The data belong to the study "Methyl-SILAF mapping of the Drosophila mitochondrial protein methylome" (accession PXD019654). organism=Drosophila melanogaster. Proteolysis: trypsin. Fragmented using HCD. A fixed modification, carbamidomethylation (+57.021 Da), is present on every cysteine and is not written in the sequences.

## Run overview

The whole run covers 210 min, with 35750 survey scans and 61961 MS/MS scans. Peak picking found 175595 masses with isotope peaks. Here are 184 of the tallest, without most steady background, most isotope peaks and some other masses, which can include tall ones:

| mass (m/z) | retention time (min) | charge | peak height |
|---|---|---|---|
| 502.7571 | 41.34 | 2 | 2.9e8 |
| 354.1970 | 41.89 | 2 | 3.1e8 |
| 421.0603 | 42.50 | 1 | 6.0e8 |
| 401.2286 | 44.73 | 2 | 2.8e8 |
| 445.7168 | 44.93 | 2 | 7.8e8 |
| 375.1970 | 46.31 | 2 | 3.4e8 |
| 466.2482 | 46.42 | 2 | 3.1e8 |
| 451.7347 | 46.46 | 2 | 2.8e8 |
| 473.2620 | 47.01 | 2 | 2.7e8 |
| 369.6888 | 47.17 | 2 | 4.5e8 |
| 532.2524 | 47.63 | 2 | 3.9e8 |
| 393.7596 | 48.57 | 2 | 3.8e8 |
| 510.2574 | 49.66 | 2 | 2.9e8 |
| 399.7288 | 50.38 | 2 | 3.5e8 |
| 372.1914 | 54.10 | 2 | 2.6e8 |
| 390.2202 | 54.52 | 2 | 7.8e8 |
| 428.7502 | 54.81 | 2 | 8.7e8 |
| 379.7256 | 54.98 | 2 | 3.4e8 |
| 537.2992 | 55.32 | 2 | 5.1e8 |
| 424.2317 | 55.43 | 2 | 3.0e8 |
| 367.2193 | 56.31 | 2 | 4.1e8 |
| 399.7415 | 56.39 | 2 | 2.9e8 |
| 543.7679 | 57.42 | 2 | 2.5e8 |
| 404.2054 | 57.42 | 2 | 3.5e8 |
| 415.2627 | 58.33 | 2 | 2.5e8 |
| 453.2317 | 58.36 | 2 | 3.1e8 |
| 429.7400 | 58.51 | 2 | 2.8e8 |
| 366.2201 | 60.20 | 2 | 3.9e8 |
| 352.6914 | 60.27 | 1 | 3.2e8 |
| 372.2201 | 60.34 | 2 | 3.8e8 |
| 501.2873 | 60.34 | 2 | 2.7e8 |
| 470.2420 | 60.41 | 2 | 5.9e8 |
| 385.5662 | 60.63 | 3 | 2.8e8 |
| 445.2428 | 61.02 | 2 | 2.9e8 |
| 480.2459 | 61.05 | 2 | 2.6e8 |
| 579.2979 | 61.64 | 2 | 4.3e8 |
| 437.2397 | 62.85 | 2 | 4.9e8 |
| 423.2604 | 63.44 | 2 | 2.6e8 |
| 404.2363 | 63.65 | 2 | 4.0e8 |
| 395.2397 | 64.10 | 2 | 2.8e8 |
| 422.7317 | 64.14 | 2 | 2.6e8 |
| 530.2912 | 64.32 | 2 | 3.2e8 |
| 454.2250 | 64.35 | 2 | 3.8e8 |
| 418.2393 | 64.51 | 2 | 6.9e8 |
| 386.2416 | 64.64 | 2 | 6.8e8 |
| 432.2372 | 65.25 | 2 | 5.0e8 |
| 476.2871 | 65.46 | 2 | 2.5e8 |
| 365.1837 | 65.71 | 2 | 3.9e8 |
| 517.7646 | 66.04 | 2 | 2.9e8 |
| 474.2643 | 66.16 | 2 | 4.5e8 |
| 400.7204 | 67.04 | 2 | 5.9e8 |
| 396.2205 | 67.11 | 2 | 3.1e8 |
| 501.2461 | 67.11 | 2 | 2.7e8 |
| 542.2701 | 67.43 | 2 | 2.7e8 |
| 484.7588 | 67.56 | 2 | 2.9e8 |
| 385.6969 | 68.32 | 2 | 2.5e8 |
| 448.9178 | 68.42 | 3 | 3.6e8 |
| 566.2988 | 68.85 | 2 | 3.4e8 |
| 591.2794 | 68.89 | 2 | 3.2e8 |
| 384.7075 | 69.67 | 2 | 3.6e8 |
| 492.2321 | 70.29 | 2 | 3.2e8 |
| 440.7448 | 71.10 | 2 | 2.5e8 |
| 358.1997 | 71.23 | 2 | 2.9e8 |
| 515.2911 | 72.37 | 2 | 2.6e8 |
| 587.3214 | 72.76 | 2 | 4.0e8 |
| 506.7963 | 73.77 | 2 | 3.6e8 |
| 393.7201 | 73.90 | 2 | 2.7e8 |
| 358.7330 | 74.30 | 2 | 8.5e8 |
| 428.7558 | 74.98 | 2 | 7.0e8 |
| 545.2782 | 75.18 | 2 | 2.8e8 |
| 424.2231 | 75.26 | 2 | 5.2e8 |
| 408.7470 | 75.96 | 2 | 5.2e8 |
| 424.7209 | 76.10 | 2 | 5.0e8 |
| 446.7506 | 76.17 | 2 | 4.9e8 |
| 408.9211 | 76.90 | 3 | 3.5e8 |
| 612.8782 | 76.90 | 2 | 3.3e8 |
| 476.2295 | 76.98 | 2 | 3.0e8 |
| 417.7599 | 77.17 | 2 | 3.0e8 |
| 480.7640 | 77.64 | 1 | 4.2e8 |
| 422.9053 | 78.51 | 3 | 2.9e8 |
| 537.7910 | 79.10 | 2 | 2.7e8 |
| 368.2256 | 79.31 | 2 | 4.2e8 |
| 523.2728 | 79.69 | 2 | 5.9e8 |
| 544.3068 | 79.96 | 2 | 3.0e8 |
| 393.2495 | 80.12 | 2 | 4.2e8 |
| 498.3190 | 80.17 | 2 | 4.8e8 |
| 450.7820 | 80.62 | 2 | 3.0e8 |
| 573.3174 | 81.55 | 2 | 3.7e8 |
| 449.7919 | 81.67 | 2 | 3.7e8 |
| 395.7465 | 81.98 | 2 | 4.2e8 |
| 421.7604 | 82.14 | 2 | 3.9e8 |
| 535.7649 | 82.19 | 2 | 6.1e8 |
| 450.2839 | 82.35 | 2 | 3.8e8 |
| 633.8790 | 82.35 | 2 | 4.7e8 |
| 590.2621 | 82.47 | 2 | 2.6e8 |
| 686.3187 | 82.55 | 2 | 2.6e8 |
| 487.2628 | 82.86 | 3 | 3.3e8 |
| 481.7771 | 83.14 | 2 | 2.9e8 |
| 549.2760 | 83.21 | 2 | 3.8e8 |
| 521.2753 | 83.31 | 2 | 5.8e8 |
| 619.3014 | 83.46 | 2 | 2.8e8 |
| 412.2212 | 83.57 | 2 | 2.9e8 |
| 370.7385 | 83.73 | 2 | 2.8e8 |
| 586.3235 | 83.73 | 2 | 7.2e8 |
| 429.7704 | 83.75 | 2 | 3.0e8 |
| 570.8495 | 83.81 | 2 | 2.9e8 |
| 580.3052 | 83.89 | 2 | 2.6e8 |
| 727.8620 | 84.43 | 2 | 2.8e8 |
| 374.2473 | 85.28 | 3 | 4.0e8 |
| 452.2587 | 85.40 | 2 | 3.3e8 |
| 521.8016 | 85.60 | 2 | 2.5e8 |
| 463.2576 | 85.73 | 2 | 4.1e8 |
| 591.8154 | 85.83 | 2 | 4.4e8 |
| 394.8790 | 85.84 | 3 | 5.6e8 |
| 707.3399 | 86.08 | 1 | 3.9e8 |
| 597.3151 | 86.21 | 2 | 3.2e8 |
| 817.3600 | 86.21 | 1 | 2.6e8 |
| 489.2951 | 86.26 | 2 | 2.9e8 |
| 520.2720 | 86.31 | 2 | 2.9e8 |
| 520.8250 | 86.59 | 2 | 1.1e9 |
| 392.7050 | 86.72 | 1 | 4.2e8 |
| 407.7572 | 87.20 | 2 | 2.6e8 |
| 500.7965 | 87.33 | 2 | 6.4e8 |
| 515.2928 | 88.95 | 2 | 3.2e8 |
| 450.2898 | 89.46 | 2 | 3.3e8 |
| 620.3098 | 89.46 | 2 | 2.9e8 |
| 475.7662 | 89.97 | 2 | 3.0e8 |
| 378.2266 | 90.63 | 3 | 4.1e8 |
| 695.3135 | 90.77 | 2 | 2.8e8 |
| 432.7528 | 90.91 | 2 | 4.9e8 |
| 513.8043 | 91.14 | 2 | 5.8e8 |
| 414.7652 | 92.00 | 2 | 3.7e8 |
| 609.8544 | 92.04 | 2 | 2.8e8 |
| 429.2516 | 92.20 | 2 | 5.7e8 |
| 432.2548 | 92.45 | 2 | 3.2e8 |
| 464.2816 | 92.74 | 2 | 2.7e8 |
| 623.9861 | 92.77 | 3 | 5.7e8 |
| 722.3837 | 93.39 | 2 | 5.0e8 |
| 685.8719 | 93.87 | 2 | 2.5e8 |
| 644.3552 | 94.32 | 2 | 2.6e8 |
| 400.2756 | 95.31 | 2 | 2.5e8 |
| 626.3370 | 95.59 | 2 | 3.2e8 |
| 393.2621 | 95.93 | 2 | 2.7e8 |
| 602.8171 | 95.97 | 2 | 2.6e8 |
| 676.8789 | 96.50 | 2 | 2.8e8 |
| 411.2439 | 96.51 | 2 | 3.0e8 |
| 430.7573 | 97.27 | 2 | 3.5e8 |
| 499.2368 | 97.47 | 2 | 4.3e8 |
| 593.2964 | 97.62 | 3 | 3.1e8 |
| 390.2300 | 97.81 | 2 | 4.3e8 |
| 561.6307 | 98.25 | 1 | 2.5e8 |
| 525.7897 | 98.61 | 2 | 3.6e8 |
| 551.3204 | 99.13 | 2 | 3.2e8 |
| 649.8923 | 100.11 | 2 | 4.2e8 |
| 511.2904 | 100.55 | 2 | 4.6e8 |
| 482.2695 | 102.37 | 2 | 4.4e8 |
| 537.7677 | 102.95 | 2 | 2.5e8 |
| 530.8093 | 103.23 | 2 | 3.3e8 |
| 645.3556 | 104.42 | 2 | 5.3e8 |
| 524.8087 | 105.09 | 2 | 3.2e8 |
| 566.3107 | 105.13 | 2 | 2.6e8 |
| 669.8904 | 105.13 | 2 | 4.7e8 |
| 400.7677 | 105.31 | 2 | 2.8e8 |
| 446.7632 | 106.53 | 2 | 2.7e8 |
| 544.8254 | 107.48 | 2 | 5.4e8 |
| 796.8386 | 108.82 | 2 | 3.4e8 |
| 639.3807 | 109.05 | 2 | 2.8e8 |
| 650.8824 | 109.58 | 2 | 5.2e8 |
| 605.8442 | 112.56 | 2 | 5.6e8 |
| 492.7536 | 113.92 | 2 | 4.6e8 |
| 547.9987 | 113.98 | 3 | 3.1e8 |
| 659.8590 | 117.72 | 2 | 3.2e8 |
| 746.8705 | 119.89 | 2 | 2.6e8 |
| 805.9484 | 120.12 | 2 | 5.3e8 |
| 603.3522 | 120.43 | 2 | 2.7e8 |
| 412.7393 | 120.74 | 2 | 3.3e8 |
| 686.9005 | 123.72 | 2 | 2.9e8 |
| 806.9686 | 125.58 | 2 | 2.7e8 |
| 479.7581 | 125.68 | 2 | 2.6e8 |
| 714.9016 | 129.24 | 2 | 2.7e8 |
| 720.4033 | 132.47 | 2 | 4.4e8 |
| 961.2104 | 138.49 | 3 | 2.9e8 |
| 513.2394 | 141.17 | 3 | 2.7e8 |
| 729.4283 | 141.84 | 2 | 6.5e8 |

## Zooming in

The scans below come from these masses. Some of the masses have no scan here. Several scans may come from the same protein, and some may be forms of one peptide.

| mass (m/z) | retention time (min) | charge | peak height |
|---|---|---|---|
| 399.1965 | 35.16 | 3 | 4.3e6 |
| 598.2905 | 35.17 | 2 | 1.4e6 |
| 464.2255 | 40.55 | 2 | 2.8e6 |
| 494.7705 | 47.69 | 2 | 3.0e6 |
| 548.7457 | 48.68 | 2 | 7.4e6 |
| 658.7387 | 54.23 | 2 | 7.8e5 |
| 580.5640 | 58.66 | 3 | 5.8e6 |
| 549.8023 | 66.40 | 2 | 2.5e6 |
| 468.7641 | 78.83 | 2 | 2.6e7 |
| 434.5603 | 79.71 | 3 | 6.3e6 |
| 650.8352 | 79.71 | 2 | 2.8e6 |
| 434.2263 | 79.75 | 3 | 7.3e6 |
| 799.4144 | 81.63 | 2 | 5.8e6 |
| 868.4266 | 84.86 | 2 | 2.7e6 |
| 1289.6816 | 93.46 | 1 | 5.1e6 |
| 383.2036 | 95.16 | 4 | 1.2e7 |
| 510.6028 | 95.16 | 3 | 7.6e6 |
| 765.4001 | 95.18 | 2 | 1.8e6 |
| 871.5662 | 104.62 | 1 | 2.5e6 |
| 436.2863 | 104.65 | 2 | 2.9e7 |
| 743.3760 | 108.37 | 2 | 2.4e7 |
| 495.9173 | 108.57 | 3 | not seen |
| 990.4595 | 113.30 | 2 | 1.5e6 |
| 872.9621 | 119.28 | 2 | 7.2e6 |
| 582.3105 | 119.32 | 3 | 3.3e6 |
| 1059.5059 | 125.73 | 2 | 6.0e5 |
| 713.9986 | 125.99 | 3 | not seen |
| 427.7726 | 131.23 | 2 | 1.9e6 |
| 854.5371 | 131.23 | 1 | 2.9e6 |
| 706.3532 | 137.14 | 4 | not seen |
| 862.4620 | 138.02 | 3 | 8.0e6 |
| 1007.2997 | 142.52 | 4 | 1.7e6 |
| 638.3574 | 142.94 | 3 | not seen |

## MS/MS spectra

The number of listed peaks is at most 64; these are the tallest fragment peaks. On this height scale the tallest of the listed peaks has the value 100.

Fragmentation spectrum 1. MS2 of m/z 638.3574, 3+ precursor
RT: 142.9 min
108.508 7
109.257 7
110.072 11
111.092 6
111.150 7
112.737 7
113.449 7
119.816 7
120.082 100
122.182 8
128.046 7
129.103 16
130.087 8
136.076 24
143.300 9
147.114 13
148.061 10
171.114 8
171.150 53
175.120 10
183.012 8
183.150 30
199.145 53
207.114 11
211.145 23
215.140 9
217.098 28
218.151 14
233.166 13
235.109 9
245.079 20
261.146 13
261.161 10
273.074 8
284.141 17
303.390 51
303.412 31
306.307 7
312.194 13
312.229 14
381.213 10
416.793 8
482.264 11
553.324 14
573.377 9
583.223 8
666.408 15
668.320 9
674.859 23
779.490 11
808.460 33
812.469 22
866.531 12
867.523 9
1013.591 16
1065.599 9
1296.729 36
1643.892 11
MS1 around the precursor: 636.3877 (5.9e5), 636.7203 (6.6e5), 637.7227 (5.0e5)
Match: FSAPLTPWFSLILQHR (high, 99%)
Protein: isopentenyl-diphosphate Delta-isomerase (CG5919-RA, B5RIJ6)
Peak assignments: {"y(1)": 175.120, "y(4)": 553.324, "y(5)": 666.408, "y(6)": 779.490, "y(7)": 866.531, "y(8)": 1013.591, "y(10)": 1296.729, "b(2)": 235.109, "b(2)-H2O": 217.098, "a(2)": 207.114, "int(PLT)": 312.194, "imm(H)": 110.072, "imm(F)": 120.082}

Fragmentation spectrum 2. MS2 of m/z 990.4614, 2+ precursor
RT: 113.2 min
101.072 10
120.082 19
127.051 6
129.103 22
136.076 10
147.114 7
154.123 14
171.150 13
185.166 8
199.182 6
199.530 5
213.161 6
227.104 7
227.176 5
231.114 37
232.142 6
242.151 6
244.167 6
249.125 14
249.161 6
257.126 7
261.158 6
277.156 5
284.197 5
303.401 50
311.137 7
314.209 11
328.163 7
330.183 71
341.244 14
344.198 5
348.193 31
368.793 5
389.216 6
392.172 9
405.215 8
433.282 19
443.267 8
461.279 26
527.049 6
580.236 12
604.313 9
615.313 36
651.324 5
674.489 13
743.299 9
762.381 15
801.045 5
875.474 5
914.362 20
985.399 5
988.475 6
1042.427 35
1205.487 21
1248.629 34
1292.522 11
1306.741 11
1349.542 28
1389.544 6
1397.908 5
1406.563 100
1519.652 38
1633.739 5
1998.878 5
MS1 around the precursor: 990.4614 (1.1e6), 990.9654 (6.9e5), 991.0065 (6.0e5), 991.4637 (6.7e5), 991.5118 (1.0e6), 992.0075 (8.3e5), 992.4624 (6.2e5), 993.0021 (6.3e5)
Match: FTVIIGGSYGAGNYGMCGR (high, 99%)
Protein: Probable methylcrotonoyl-CoA carboxylase beta chain, mitochondrial (Mccc2, Q9V9A7)
Peak assignments: {"y(2)": 232.142, "y(3)": 392.172, "y(5)": 580.236, "y(6)": 743.299, "y(8)": 914.362, "y(9)": 985.399, "y(10)": 1042.427, "y(11)": 1205.487, "y(12)": 1292.522, "y(13)": 1349.542, "y(14)": 1406.563, "y(15)": 1519.652, "b(2)": 249.125, "b(3)": 348.193, "b(4)": 461.279, "y(14)-NH3": 1389.544, "b(2)-H2O": 231.114, "b(3)-H2O": 330.183, "b(4)-H2O": 443.267, "a(4)": 433.282, "int(VI-CO)": 185.166, "int(II-CO)": 199.182, "int(VI)": 213.161, "int(II)": 227.176, "int(IIG)": 284.197, "int(TVI)": 314.209, "imm(F)": 120.082, "imm(Y)": 136.076}

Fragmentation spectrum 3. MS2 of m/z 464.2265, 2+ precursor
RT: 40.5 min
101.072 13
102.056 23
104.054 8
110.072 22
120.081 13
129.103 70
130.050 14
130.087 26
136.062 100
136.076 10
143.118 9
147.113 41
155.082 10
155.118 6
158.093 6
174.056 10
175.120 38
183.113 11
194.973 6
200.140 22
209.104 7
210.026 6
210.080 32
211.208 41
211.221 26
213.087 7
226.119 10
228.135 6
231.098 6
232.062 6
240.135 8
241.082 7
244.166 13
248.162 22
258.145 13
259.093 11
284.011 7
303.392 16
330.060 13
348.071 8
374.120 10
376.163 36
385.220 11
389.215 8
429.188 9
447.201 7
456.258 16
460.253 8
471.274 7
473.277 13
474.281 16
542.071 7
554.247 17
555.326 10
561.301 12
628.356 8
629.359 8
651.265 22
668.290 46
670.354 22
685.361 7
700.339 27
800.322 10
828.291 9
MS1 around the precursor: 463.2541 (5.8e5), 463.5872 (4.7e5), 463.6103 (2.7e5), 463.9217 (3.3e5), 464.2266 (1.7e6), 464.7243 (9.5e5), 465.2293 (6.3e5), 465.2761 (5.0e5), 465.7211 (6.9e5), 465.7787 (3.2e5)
Match: unassigned

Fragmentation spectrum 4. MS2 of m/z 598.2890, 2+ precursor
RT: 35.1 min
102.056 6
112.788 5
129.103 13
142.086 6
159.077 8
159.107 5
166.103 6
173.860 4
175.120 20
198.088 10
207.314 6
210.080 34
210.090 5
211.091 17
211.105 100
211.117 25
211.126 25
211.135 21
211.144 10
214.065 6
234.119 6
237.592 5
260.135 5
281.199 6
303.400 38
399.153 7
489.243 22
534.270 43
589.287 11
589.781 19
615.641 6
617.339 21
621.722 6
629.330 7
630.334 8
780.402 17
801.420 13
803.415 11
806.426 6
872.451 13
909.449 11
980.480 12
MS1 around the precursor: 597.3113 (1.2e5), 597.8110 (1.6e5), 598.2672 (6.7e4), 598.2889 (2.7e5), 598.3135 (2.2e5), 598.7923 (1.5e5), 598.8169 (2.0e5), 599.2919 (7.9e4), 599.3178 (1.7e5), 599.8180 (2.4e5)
Match: QSAEYKENAR (high, 99%)
Protein: Probable methylcrotonoyl-CoA carboxylase beta chain, mitochondrial (Mccc2, Q9V9A7)
Peak assignments: {"y(1)": 175.120, "y(4)": 489.243, "y(5)": 617.339, "y(6)": 780.402, "y(7)": 909.449, "y(8)": 980.480, "b(2)-H2O": 198.088, "b(4)-NH3": 399.153, "precursor-H2O^2+": 589.287, "precursor-NH3^2+": 589.781, "imm(E)": 102.056}

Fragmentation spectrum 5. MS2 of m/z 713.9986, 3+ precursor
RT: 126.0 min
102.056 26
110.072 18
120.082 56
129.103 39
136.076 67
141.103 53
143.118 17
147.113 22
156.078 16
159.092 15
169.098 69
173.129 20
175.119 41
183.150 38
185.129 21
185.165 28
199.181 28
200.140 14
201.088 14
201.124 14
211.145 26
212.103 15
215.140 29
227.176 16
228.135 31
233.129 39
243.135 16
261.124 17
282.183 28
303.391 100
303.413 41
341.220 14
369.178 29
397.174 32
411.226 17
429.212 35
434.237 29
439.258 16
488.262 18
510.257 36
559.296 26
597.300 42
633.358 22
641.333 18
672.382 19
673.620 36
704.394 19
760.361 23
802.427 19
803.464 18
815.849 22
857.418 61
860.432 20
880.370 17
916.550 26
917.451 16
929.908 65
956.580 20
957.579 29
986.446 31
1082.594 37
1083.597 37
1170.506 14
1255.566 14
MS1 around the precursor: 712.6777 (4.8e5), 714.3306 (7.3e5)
Match: APIVEMFEAEGSPYYSTAR with a sodium ion in place of a proton (+21.982 Da); the site is not settled (fairly high, 90%)
Protein: Probable methylcrotonoyl-CoA carboxylase beta chain, mitochondrial (Mccc2, Q9V9A7)
Peak assignments: {"y(1)": 175.119, "y(4)": 434.237, "y(5)": 597.300, "y(6)": 760.361, "y(7)": 857.418, "y(7)^2+": 429.212, "y(14)^2+": 815.849, "y(15)^2+": 880.370, "y(16)^2+": 929.908, "y(17)^2+": 986.446, "b(2)": 169.098, "b(3)": 282.183, "b(6)": 641.333, "b(8)": 917.451, "a(2)": 141.103, "int(PIVE)": 439.258, "imm(E)": 102.056, "imm(F)": 120.082, "imm(Y)": 136.076}

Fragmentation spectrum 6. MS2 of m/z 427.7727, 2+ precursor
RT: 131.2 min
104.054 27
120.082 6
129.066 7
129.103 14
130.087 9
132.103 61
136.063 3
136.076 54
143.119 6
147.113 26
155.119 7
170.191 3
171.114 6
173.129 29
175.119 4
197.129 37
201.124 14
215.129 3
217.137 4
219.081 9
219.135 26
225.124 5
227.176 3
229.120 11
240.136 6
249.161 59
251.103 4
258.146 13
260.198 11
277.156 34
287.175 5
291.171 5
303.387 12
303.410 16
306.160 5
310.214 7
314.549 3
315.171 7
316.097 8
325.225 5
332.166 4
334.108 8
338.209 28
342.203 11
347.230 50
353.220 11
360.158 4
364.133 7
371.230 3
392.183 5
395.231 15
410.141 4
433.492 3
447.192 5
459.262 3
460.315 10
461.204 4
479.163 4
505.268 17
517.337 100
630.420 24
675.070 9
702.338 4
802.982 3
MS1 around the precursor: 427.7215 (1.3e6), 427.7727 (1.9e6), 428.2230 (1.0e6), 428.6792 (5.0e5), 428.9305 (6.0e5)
Match: (-17.03)-QILGLSLK (high, 99%)
Protein: Probable methylcrotonoyl-CoA carboxylase beta chain, mitochondrial (Mccc2, Q9V9A7)
Peak assignments: {"y(1)": 147.113, "y(2)": 260.198, "y(3)": 347.230, "y(4)": 460.315, "y(5)": 517.337, "y(6)": 630.420, "b(2)": 225.124, "b(3)": 338.209, "b(4)": 395.231, "y(1)-H2O": 129.103, "y(1)-NH3": 130.087, "a(2)": 197.129, "a(3)": 310.214, "int(GLS-H2O)": 240.136, "int(GLS)": 258.146, "int(LGLS)": 371.230}

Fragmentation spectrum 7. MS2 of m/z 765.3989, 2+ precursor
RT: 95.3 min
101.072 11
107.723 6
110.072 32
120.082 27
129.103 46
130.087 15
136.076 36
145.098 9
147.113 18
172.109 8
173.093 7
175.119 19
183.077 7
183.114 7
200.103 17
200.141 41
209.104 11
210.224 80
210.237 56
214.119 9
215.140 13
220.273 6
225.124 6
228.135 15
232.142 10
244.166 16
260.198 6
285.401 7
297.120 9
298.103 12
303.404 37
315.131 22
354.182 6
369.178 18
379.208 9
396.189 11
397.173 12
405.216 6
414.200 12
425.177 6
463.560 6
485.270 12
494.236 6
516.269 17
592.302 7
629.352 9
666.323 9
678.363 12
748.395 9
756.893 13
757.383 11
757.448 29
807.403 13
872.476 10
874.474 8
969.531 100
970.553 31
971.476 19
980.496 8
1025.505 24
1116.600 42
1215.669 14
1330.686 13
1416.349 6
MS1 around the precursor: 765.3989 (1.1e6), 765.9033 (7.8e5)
Match: QADVFPDKLHFGR (high, 99%)
Protein: Probable methylcrotonoyl-CoA carboxylase beta chain, mitochondrial (Mccc2, Q9V9A7)
Peak assignments: {"y(1)": 175.119, "y(2)": 232.142, "y(3)": 379.208, "y(4)": 516.269, "y(5)": 629.352, "y(6)": 757.448, "y(7)": 872.476, "y(8)": 969.531, "y(8)^2+": 485.270, "y(9)": 1116.600, "y(10)": 1215.669, "y(11)": 1330.686, "b(2)": 200.103, "b(3)": 315.131, "b(4)": 414.200, "b(2)-NH3": 183.077, "b(3)-H2O": 297.120, "b(3)-NH3": 298.103, "b(4)-H2O": 396.189, "b(4)-NH3": 397.173, "a(1)": 101.072, "a(2)": 172.109, "precursor-NH3^2+": 756.893, "imm(H)": 110.072, "imm(F)": 120.082}

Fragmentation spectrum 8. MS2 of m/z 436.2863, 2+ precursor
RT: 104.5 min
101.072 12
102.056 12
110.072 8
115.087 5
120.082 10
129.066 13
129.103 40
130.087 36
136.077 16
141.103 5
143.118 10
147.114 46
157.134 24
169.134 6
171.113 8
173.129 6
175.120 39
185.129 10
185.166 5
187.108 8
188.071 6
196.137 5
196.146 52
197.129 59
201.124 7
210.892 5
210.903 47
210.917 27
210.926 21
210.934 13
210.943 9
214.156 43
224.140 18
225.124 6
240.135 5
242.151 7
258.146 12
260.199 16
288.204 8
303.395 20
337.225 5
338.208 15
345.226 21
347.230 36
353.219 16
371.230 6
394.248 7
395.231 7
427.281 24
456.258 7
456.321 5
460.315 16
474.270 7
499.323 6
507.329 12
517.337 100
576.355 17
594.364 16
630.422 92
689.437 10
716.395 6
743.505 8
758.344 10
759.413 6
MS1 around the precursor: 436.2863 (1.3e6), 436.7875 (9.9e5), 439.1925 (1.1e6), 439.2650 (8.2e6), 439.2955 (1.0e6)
Against scan 6, this peptide measures about 17.03 Da heavier. Recurring here: that scan's y(1), y(2), y(3), y(4), y(5) and y(6). Shifted by that mass: scan 6's b(2) to 242.151.
Match: QILGLSLK (high, 99%)
Protein: Probable methylcrotonoyl-CoA carboxylase beta chain, mitochondrial (Mccc2, Q9V9A7)
Peak assignments: {"y(1)": 147.114, "y(2)": 260.199, "y(3)": 347.230, "y(4)": 460.315, "y(5)": 517.337, "y(6)": 630.422, "y(7)": 743.505, "b(2)": 242.151, "y(1)-H2O": 129.103, "y(1)-NH3": 130.087, "y(5)-H2O": 499.323, "b(2)-H2O": 224.140, "b(2)-NH3": 225.124, "b(3)-H2O": 337.225, "b(3)-NH3": 338.208, "b(4)-H2O": 394.248, "b(4)-NH3": 395.231, "b(5)-H2O": 507.329, "b(6)-H2O": 594.364, "a(1)": 101.072, "a(2)": 214.156, "precursor-H2O^2+": 427.281, "int(LG-CO)": 143.118, "int(LG)": 171.113, "int(LS-CO)": 173.129, "int(LS)": 201.124, "int(GLS-H2O)": 240.135, "int(GLS)": 258.146, "int(LGLS)": 371.230}

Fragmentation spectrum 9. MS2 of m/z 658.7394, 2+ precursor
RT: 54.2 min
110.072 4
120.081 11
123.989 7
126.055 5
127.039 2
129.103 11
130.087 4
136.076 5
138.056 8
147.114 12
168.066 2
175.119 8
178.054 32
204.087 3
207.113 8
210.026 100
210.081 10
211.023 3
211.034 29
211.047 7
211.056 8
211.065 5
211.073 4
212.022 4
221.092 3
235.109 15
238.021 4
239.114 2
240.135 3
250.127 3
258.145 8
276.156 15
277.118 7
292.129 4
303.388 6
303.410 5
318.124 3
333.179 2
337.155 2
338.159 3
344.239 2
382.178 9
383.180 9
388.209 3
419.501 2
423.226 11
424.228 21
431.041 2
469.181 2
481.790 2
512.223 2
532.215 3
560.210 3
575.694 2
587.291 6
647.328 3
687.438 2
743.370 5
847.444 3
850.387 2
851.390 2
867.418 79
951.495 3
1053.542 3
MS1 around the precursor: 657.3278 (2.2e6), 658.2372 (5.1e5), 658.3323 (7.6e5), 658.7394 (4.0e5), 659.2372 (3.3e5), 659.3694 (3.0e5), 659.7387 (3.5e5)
Match: unassigned

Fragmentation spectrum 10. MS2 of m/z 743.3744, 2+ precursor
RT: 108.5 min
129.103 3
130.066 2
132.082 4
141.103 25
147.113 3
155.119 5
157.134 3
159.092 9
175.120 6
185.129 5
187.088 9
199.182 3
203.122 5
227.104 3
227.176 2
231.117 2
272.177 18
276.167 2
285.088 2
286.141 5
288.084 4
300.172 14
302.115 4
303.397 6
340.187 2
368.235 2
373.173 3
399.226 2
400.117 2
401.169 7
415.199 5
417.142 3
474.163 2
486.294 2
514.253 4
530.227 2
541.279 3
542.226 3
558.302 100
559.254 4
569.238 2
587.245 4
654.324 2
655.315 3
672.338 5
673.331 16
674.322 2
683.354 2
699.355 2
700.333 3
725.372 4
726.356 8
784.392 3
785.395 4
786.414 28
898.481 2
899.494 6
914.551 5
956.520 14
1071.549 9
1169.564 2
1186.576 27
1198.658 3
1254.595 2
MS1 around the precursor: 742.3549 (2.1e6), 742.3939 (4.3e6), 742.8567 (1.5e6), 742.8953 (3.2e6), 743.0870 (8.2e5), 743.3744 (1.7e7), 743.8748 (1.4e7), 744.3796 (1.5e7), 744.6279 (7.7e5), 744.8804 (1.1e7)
Match: LWDDGIIDPANTR (high, 99%)
Protein: Probable methylcrotonoyl-CoA carboxylase beta chain, mitochondrial (Mccc2, Q9V9A7)
Peak assignments: {"y(1)": 175.120, "y(2)": 276.167, "y(5)": 558.302, "y(6)": 673.331, "y(7)": 786.414, "y(8)": 899.494, "y(9)": 956.520, "y(10)": 1071.549, "y(11)": 1186.576, "b(2)": 300.172, "b(3)": 415.199, "b(4)": 530.227, "b(5)": 587.245, "b(6)": 700.333, "y(5)-NH3": 541.279, "y(6)-H2O": 655.315, "b(5)-H2O": 569.238, "a(2)": 272.177, "a(5)": 559.254, "a(6)": 672.338, "int(II-CO)": 199.182, "int(II)": 227.176, "int(DGI)": 286.141, "int(DDG)": 288.084, "int(WD)": 302.115, "int(DGII)": 399.226, "int(DDGI)": 401.169, "int(WDD)": 417.142, "int(WDDG)": 474.163, "imm(W)": 159.092}

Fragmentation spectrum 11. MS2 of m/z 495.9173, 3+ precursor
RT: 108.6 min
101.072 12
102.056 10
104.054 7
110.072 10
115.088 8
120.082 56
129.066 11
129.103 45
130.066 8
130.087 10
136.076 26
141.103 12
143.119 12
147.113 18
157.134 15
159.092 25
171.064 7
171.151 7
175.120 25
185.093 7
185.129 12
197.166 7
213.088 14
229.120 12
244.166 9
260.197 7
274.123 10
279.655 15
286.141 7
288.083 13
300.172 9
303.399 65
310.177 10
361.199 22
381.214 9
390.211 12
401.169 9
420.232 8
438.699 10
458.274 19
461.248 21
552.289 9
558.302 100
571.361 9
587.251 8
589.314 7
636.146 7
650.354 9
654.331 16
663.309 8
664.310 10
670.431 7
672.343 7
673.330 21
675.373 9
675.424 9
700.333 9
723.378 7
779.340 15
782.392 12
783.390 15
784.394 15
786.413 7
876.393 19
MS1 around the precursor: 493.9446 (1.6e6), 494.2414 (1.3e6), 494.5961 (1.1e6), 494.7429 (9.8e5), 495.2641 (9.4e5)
The same neutral mass as scan 10, in a different charge state and at about the same time. The peaks in common include scan 10's b(2), b(5), b(6), y(1), y(5), y(6) and y(7).
Match: LWDDGIIDPANTR (high, 99%)
Protein: Probable methylcrotonoyl-CoA carboxylase beta chain, mitochondrial (Mccc2, Q9V9A7)
Peak assignments: {"y(1)": 175.120, "y(3)": 390.211, "y(4)": 461.248, "y(5)": 558.302, "y(5)^2+": 279.655, "y(6)": 673.330, "y(7)": 786.413, "b(2)": 300.172, "b(5)": 587.251, "b(6)": 700.333, "a(6)": 672.343, "int(DGI)": 286.141, "int(DDG)": 288.083, "int(DDGI)": 401.169, "imm(W)": 159.092}

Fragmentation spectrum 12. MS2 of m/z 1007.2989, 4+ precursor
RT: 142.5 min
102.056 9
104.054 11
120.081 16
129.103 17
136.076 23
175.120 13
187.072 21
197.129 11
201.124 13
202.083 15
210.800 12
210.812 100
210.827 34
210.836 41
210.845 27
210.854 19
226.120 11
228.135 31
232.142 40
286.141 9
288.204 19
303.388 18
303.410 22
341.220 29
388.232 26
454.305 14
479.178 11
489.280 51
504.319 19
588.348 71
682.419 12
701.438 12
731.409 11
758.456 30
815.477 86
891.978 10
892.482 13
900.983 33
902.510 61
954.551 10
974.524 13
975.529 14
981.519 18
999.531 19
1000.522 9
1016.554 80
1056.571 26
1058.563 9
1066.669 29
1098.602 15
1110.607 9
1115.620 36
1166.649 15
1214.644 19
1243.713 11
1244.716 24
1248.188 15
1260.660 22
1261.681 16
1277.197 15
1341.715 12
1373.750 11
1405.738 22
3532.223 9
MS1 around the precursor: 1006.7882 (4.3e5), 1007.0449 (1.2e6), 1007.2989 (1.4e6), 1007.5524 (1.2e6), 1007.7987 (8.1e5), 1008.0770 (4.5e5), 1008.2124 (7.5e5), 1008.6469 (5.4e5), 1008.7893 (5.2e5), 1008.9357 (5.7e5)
Match: INLLLDKGSPFLELSALAGHELYGEEVVNSGGIVTGVGR picked at isotope +2 (high, 99%)
Protein: Probable methylcrotonoyl-CoA carboxylase beta chain, mitochondrial (Mccc2, Q9V9A7)
Peak assignments: {"y(1)": 175.120, "y(2)": 232.142, "y(4)": 388.232, "y(5)": 489.280, "y(6)": 588.348, "y(7)": 701.438, "y(8)": 758.456, "y(9)": 815.477, "y(10)": 902.510, "y(11)": 1016.554, "y(12)": 1115.620, "b(2)": 228.135, "b(3)": 341.220, "b(4)": 454.305, "b(6)": 682.419, "b(22)^2+": 1166.649, "b(23)^2+": 1248.188, "b(26)^2+": 1405.738, "y(11)-NH3": 999.531, "y(12)-NH3": 1098.602, "int(GE)": 187.072, "int(LS)": 201.124, "int(NS)": 202.083, "int(YGEE)": 479.178, "imm(E)": 102.056, "imm(F)": 120.081, "imm(Y)": 136.076}

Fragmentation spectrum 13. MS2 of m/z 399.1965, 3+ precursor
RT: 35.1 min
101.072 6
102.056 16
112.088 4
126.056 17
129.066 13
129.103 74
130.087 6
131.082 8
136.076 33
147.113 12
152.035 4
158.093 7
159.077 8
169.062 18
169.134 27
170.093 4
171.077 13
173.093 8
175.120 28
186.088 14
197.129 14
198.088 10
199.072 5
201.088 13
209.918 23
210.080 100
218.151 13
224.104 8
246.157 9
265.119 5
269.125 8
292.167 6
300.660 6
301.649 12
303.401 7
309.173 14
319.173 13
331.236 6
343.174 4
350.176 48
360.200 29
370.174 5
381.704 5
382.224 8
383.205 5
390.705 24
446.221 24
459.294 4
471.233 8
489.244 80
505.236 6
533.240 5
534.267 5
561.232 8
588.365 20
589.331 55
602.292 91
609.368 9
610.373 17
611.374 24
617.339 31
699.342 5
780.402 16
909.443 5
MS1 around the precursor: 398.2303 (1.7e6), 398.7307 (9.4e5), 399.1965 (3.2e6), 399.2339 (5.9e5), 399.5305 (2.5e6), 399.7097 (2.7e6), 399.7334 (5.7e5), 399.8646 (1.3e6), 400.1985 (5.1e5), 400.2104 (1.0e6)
The same neutral mass as scan 4, at another charge and at about the same time. Shared peaks include scan 4's y(1), y(4), y(5), y(6) and y(7).
Match: QSAEYKENAR (high, 99%)
Protein: Probable methylcrotonoyl-CoA carboxylase beta chain, mitochondrial (Mccc2, Q9V9A7)
Peak assignments: {"y(1)": 175.120, "y(2)": 246.157, "y(3)": 360.200, "y(4)": 489.244, "y(5)": 617.339, "y(5)^2+": 309.173, "y(6)": 780.402, "y(6)^2+": 390.705, "y(7)": 909.443, "y(9)^2+": 534.267, "y(1)-NH3": 158.093, "y(3)-NH3": 343.174, "y(4)-H2O": 471.233, "y(5)-NH3^2+": 300.660, "y(6)-H2O^2+": 381.704, "y(7)-H2O^2+": 446.221, "b(2)-H2O": 198.088, "b(2)-NH3": 199.072, "b(3)-H2O": 269.125, "b(5)-H2O": 561.232, "a(1)": 101.072, "imm(E)": 102.056, "imm(R-NH3)": 112.088, "imm(Y)": 136.076}
Likely also present: VPPADGSR (2+), giving b(2) 197.129, y(3) 319.173, y(5) 505.236, y(6) 602.292, y(7) 699.342

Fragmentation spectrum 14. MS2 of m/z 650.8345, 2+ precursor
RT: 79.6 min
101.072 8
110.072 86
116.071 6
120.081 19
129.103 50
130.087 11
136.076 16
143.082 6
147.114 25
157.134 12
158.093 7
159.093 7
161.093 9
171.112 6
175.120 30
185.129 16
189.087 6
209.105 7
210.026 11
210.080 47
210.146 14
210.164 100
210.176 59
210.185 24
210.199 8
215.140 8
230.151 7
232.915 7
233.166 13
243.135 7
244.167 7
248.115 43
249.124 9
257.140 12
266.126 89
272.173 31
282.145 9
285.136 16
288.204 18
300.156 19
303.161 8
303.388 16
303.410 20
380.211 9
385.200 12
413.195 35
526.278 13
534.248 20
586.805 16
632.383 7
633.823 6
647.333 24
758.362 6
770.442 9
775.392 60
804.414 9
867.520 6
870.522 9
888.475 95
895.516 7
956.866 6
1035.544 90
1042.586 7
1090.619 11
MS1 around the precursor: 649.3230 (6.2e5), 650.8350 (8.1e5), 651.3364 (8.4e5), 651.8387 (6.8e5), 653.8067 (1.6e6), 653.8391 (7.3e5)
Match: GAHFIQLCAQR (high, 99%)
Protein: Probable methylcrotonoyl-CoA carboxylase beta chain, mitochondrial (Mccc2, Q9V9A7)
Peak assignments: {"y(1)": 175.120, "y(4)": 534.248, "y(5)": 647.333, "y(6)": 775.392, "y(7)": 888.475, "y(8)": 1035.544, "y(9)^2+": 586.805, "b(3)": 266.126, "b(4)": 413.195, "b(5)": 526.278, "y(1)-NH3": 158.093, "y(6)-NH3": 758.362, "b(3)-H2O": 248.115, "a(2)": 101.072, "a(4)": 385.200, "int(AH)": 209.105, "int(HF-CO)": 257.140, "int(HF)": 285.136, "imm(H)": 110.072, "imm(F)": 120.081}

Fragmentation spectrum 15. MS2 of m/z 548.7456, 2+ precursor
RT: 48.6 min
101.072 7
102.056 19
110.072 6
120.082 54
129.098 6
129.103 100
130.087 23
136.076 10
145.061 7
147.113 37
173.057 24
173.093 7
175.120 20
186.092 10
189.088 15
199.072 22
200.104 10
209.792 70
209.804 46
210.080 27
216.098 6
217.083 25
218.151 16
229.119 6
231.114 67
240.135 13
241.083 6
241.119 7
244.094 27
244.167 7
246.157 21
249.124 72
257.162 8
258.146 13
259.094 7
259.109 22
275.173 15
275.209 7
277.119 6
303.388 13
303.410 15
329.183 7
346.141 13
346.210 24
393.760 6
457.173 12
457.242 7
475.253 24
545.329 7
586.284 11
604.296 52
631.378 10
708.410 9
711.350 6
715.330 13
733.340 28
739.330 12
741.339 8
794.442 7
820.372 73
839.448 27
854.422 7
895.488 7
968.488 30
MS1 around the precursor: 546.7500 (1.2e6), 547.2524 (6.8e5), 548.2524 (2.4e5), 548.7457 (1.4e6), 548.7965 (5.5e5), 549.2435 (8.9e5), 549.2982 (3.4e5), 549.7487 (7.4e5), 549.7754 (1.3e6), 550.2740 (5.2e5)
Match: EFSEEEAQK (high, 99%)
Protein: Probable methylcrotonoyl-CoA carboxylase beta chain, mitochondrial (Mccc2, Q9V9A7)
Peak assignments: {"y(1)": 147.113, "y(2)": 275.173, "y(3)": 346.210, "y(4)": 475.253, "y(5)": 604.296, "y(6)": 733.340, "y(7)": 820.372, "b(2)": 277.119, "y(1)-H2O": 129.103, "y(1)-NH3": 130.087, "y(2)-H2O": 257.162, "y(2)-NH3": 258.146, "y(3)-NH3": 329.183, "y(4)-H2O": 457.242, "y(5)-H2O": 586.284, "y(6)-H2O": 715.330, "b(2)-H2O": 259.109, "b(3)-H2O": 346.141, "a(1)": 102.056, "a(2)": 249.124, "imm(Q)": 101.072, "imm(F)": 120.082}

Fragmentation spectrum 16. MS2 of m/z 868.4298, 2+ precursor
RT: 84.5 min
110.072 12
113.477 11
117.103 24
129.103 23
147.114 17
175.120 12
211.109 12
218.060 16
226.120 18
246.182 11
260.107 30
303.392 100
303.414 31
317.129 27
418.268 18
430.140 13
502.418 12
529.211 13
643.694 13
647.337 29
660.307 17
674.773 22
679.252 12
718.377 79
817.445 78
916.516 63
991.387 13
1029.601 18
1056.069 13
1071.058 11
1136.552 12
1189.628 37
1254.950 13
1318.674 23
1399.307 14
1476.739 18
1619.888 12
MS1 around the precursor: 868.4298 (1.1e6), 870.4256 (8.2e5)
Match: VCGTECLVVANDATVK (high, 99%)
Protein: Probable methylcrotonoyl-CoA carboxylase beta chain, mitochondrial (Mccc2, Q9V9A7)
Peak assignments: {"y(1)": 147.114, "y(2)": 246.182, "y(4)": 418.268, "y(6)": 647.337, "y(7)": 718.377, "y(8)": 817.445, "y(9)": 916.516, "y(10)": 1029.601, "y(11)": 1189.628, "y(12)": 1318.674, "y(14)": 1476.739, "b(2)": 260.107, "b(3)": 317.129, "y(1)-H2O": 129.103, "b(5)-H2O": 529.211, "int(CG)": 218.060}

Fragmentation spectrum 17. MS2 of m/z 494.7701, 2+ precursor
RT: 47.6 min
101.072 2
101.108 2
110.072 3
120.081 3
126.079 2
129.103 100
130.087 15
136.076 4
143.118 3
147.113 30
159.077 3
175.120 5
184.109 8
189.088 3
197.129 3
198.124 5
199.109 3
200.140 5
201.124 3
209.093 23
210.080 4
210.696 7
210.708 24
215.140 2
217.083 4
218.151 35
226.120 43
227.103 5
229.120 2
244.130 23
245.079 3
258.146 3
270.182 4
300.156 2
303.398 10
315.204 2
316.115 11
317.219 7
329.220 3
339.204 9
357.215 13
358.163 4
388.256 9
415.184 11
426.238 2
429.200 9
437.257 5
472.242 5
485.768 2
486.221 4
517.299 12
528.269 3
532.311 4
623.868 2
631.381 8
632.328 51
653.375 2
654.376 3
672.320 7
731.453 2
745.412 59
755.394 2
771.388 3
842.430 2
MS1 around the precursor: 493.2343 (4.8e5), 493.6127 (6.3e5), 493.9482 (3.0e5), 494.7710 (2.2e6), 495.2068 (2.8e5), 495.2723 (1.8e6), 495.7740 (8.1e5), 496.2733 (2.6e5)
Match: DKIDEAVAK (high, 99%)
Protein: isopentenyl-diphosphate Delta-isomerase (CG5919-RA, B5RIJ6)
Peak assignments: {"y(1)": 147.113, "y(2)": 218.151, "y(3)": 317.219, "y(4)": 388.256, "y(5)": 517.299, "y(6)": 632.328, "y(7)": 745.412, "y(8)^2+": 437.257, "b(2)": 244.130, "b(3)": 357.215, "b(4)": 472.242, "b(6)": 672.320, "b(7)": 771.388, "b(8)": 842.430, "y(1)-H2O": 129.103, "y(1)-NH3": 130.087, "y(2)-H2O": 200.140, "y(2)-NH3": 201.124, "b(2)-H2O": 226.120, "b(2)-NH3": 227.103, "b(3)-H2O": 339.204, "a(3)": 329.220, "precursor-H2O^2+": 485.768, "int(DE-CO)": 217.083, "int(ID)": 229.120, "int(DE)": 245.079, "int(EAV)": 300.156, "int(DEA)": 316.115, "int(IDE)": 358.163, "int(DEAV)": 415.184, "int(IDEA)": 429.200, "imm(K)": 101.108}

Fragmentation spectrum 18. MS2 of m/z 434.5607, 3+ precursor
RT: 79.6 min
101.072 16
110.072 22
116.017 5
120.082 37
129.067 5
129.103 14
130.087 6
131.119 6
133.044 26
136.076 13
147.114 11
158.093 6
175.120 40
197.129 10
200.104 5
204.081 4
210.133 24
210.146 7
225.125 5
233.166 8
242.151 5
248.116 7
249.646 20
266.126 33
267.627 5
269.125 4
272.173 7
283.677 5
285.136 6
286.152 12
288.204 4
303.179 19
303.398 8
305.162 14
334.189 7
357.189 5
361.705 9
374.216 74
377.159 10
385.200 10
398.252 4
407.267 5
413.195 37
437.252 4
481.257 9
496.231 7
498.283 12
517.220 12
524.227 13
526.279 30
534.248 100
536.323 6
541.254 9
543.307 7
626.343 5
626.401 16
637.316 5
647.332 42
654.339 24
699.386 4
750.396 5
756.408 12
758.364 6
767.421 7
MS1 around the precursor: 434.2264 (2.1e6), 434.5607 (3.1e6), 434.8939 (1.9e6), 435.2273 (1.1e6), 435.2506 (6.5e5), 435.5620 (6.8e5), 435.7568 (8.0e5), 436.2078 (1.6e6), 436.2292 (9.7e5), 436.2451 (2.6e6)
Match: GAHFIQLCAQR picked at isotope +1 (high, 99%)
Protein: Probable methylcrotonoyl-CoA carboxylase beta chain, mitochondrial (Mccc2, Q9V9A7)
Peak assignments: {"y(1)": 175.120, "y(2)": 303.179, "y(3)": 374.216, "y(4)": 534.248, "y(4)^2+": 267.627, "y(5)": 647.332, "b(2)": 129.067, "b(3)": 266.126, "b(4)": 413.195, "b(5)": 526.279, "b(6)": 654.339, "b(7)": 767.421, "y(1)-NH3": 158.093, "y(2)-NH3": 286.152, "y(3)-NH3": 357.189, "y(4)-NH3": 517.220, "y(6)-NH3": 758.364, "b(3)-H2O": 248.116, "b(6)-NH3": 637.316, "b(7)-NH3": 750.396, "a(2)": 101.072, "a(4)": 385.200, "a(5)": 498.283, "a(6)": 626.343, "int(AQ)": 200.104, "int(IQ)": 242.151, "int(HF)": 285.136, "imm(H)": 110.072, "imm(F)": 120.082, "imm(C(cam))": 133.044}

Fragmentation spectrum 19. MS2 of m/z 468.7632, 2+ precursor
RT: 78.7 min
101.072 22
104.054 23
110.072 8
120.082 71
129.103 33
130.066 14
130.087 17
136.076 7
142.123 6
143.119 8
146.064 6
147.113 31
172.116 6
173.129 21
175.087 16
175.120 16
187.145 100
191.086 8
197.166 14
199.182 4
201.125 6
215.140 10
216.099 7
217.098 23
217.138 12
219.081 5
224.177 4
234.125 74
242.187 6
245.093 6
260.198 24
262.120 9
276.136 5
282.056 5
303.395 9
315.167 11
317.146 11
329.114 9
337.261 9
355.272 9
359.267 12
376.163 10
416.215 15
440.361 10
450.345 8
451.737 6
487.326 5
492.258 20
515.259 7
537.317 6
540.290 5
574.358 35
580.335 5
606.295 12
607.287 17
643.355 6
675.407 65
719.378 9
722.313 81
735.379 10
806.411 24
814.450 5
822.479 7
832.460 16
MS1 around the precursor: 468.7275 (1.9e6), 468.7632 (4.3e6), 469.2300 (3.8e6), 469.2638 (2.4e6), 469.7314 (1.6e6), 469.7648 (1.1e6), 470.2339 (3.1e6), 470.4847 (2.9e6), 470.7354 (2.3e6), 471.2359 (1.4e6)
Match: NFTSQVLK (high, 99%)
Protein: Probable methylcrotonoyl-CoA carboxylase beta chain, mitochondrial (Mccc2, Q9V9A7)
Peak assignments: {"y(1)": 147.113, "y(2)": 260.198, "y(3)": 359.267, "y(4)": 487.326, "y(5)": 574.358, "y(6)": 675.407, "y(7)": 822.479, "b(2)": 262.120, "y(1)-H2O": 129.103, "y(1)-NH3": 130.087, "y(2)-H2O": 242.187, "b(2)-NH3": 245.093, "a(2)": 234.125, "int(SQV)": 315.167, "int(TSQ)": 317.146, "int(TSQV)": 416.215, "imm(Q)": 101.072, "imm(F)": 120.082}

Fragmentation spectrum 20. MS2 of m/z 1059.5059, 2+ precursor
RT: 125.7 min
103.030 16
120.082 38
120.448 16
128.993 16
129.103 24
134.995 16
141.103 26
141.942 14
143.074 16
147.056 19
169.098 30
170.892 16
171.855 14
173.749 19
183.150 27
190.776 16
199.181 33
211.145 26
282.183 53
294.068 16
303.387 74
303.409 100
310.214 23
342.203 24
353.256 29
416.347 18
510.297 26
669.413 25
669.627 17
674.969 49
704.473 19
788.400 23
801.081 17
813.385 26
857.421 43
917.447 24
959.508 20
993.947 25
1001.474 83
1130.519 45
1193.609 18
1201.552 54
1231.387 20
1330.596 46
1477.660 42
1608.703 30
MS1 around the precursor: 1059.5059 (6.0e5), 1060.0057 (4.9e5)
Against scan 5, the neutral mass is about 21.98 Da lighter. Recurring here: scan 5's b(2), b(3), b(8) and y(7).
Match: APIVEMFEAEGSPYYSTAR (high, 99%)
Protein: Probable methylcrotonoyl-CoA carboxylase beta chain, mitochondrial (Mccc2, Q9V9A7)
Peak assignments: {"y(7)": 857.421, "y(9)": 1001.474, "y(10)": 1130.519, "y(11)": 1201.552, "y(12)": 1330.596, "y(13)": 1477.660, "y(14)": 1608.703, "b(2)": 169.098, "b(3)": 282.183, "b(5)": 510.297, "b(7)": 788.400, "b(8)": 917.447, "a(2)": 141.103, "int(PI-CO)": 183.150, "int(PI)": 211.145, "int(PIV)": 310.214, "int(IVE)": 342.203, "imm(F)": 120.082}

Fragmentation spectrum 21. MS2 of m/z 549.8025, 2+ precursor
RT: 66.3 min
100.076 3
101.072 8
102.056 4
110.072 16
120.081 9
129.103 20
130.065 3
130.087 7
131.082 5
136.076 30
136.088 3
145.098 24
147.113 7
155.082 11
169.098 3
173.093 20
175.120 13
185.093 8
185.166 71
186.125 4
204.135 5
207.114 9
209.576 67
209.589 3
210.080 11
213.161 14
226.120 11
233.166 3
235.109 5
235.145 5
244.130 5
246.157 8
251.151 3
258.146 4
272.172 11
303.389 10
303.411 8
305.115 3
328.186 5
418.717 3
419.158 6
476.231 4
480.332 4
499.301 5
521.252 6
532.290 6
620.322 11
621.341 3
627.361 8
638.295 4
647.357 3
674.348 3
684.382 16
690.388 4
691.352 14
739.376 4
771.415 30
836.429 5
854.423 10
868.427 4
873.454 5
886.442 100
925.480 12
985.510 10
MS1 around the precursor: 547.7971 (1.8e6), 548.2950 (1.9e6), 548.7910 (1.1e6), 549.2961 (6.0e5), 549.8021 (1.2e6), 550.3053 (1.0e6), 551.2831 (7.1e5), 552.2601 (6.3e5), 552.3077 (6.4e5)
Match: LVDSGGANLPR (high, 99%)
Protein: Probable methylcrotonoyl-CoA carboxylase beta chain, mitochondrial (Mccc2, Q9V9A7)
Peak assignments: {"y(1)": 175.120, "y(2)": 272.172, "y(4)": 499.301, "y(6)": 627.361, "y(7)": 684.382, "y(8)": 771.415, "y(9)": 886.442, "y(10)": 985.510, "b(2)": 213.161, "b(3)": 328.186, "y(9)-H2O": 868.427, "a(2)": 185.166}

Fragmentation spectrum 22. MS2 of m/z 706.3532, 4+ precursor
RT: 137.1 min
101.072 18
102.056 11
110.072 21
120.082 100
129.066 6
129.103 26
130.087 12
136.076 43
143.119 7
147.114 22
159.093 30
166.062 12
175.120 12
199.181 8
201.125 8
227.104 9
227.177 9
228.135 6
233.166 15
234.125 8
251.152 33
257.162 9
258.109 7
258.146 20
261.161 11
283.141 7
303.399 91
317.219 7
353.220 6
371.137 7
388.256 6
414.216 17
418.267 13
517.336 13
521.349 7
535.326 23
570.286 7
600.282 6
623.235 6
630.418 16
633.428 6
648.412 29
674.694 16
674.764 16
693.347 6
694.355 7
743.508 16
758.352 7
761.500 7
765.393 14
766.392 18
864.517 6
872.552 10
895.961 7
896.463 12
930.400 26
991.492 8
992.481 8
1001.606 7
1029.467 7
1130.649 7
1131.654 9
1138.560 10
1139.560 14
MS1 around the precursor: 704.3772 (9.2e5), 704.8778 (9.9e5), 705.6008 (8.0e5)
Match: IHYADTGDGVWGEHEIDYILFLQK picked at isotope +3 (fairly high, 90%)
Protein: isopentenyl-diphosphate Delta-isomerase (CG5919-RA, B5RIJ6)
Peak assignments: {"y(1)": 147.114, "y(3)": 388.256, "y(4)": 535.326, "y(5)": 648.412, "y(6)": 761.500, "y(14)^2+": 895.961, "b(2)": 251.152, "b(3)": 414.216, "b(5)": 600.282, "b(7)": 758.352, "b(9)": 930.400, "b(10)": 1029.467, "y(1)-H2O": 129.103, "y(1)-NH3": 130.087, "y(2)-H2O": 257.162, "y(2)-NH3": 258.146, "b(4)-H2O^2+": 234.125, "int(IL-CO)": 199.181, "int(IL)": 227.177, "int(LF-CO)": 233.166, "int(LF)": 261.161, "imm(Q)": 101.072, "imm(E)": 102.056, "imm(H)": 110.072, "imm(F)": 120.082, "imm(Y)": 136.076, "imm(W)": 159.093, "y(14)^2+ M+1": 896.463}

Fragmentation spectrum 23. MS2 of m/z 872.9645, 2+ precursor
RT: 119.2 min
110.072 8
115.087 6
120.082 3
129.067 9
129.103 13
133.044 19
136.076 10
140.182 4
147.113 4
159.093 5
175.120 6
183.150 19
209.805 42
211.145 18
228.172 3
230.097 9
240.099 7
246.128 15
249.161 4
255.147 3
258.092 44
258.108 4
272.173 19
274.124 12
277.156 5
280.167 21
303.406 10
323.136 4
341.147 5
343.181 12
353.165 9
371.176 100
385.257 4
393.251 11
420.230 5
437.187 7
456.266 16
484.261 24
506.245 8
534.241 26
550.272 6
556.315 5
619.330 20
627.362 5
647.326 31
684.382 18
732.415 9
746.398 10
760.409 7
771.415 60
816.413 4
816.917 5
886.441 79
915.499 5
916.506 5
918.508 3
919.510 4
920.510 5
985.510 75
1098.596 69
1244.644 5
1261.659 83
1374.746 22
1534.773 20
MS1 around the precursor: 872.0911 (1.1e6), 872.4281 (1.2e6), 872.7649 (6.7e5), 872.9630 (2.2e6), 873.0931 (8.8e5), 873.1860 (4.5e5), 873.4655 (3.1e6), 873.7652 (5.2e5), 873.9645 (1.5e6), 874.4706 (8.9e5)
Compared with scan 21, the neutral mass is about 646.32 Da heavier. Recurring here: that scan's y(1), y(2), y(6), y(7), y(8), y(9) and y(10).
Match: LPCIYLVDSGGANLPR (high, 99%)
Protein: Probable methylcrotonoyl-CoA carboxylase beta chain, mitochondrial (Mccc2, Q9V9A7)
Peak assignments: {"y(1)": 175.120, "y(2)": 272.173, "y(3)": 385.257, "y(6)": 627.362, "y(7)": 684.382, "y(8)": 771.415, "y(9)": 886.441, "y(10)": 985.510, "y(11)": 1098.596, "y(12)": 1261.659, "y(13)": 1374.746, "y(14)": 1534.773, "y(15)^2+": 816.413, "b(2)": 211.145, "b(3)": 371.176, "b(4)": 484.261, "b(5)": 647.326, "b(6)": 760.409, "y(2)-NH3": 255.147, "b(3)-H2O": 353.165, "a(2)": 183.150, "a(3)": 343.181, "a(4)": 456.266, "a(5)": 619.330, "a(6)": 732.415, "int(GA)": 129.067, "int(PC-CO)": 230.097, "int(CI-CO)": 246.128, "int(IY-CO)": 249.161, "int(PC)": 258.092, "int(CI)": 274.124, "int(IY)": 277.156, "int(CIY)": 437.187, "int(PCIY)": 534.241, "int(CIYL)": 550.272, "int(PCIYLV)": 746.398, "imm(C(cam))": 133.044, "imm(Y)": 136.076, "y(15)^2+ M+1": 816.917}

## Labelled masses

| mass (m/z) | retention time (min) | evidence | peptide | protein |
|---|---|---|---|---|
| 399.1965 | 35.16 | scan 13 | QSAEYKENAR | Mccc2 |
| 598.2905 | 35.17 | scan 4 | QSAEYKENAR | Mccc2 |
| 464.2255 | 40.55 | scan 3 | not assigned | - |
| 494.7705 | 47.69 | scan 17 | DKIDEAVAK | isopentenyl-diphosphate Delta-isomerase (B5RIJ6) |
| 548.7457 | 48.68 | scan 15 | EFSEEEAQK | Mccc2 |
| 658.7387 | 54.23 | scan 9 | not assigned | - |
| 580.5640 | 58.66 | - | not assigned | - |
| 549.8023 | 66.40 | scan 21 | LVDSGGANLPR | Mccc2 |
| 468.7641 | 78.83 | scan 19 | NFTSQVLK | Mccc2 |
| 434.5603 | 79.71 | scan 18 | GAHFIQLCAQR picked at isotope +1 | Mccc2 |
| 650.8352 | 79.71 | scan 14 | GAHFIQLCAQR | Mccc2 |
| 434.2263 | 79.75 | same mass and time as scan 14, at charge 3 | GAHFIQLCAQR | Mccc2 |
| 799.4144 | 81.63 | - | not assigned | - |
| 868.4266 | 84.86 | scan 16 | VCGTECLVVANDATVK | Mccc2 |
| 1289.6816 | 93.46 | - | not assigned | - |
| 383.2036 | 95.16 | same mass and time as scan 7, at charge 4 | QADVFPDKLHFGR | Mccc2 |
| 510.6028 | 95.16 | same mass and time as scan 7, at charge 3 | QADVFPDKLHFGR | Mccc2 |
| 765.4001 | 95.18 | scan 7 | QADVFPDKLHFGR | Mccc2 |
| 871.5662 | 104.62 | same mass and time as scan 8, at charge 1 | QILGLSLK | Mccc2 |
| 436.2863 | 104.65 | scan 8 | QILGLSLK | Mccc2 |
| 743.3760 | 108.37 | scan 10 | LWDDGIIDPANTR | Mccc2 |
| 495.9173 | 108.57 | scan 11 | LWDDGIIDPANTR | Mccc2 |
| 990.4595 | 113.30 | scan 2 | FTVIIGGSYGAGNYGMCGR | Mccc2 |
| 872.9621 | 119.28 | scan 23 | LPCIYLVDSGGANLPR | Mccc2 |
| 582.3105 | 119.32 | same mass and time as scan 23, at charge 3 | LPCIYLVDSGGANLPR | Mccc2 |
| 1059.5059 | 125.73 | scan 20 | APIVEMFEAEGSPYYSTAR | Mccc2 |
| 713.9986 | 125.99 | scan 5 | APIVEMFEAEGSPYYSTAR with a sodium ion in place of a proton (+21.982 Da) (unlocalised) | Mccc2 |
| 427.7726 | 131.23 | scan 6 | (-17.03)-QILGLSLK | Mccc2 |
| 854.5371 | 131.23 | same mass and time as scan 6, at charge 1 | (-17.03)-QILGLSLK | Mccc2 |
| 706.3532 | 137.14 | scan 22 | IHYADTGDGVWGEHEIDYILFLQK picked at isotope +3 | isopentenyl-diphosphate Delta-isomerase (B5RIJ6) |
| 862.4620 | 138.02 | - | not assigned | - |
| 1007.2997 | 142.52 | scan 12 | INLLLDKGSPFLELSALAGHELYGEEVVNSGGIVTGVGR picked at isotope +2 | Mccc2 |
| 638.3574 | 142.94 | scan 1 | FSAPLTPWFSLILQHR | isopentenyl-diphosphate Delta-isomerase (B5RIJ6) |

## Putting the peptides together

- Scans 1, 17 and 22: 3 peptides of isopentenyl-diphosphate Delta-isomerase (CG5919-RA, B5RIJ6). These scans cover residues 192-215 and 235-259 of its 282 residues.
- Scans 2, 4, 5, 6, 7, 8, 10, 11, 12, 13, 14, 15, 16, 18, 19, 20, 21 and 23: 13 peptides of Probable methylcrotonoyl-CoA carboxylase beta chain, mitochondrial (Mccc2, Q9V9A7). These scans cover residues 37-46, 57-64, 86-140, 164-192, 399-409, 452-470, 511-519 and 522-561 of its 578 residues.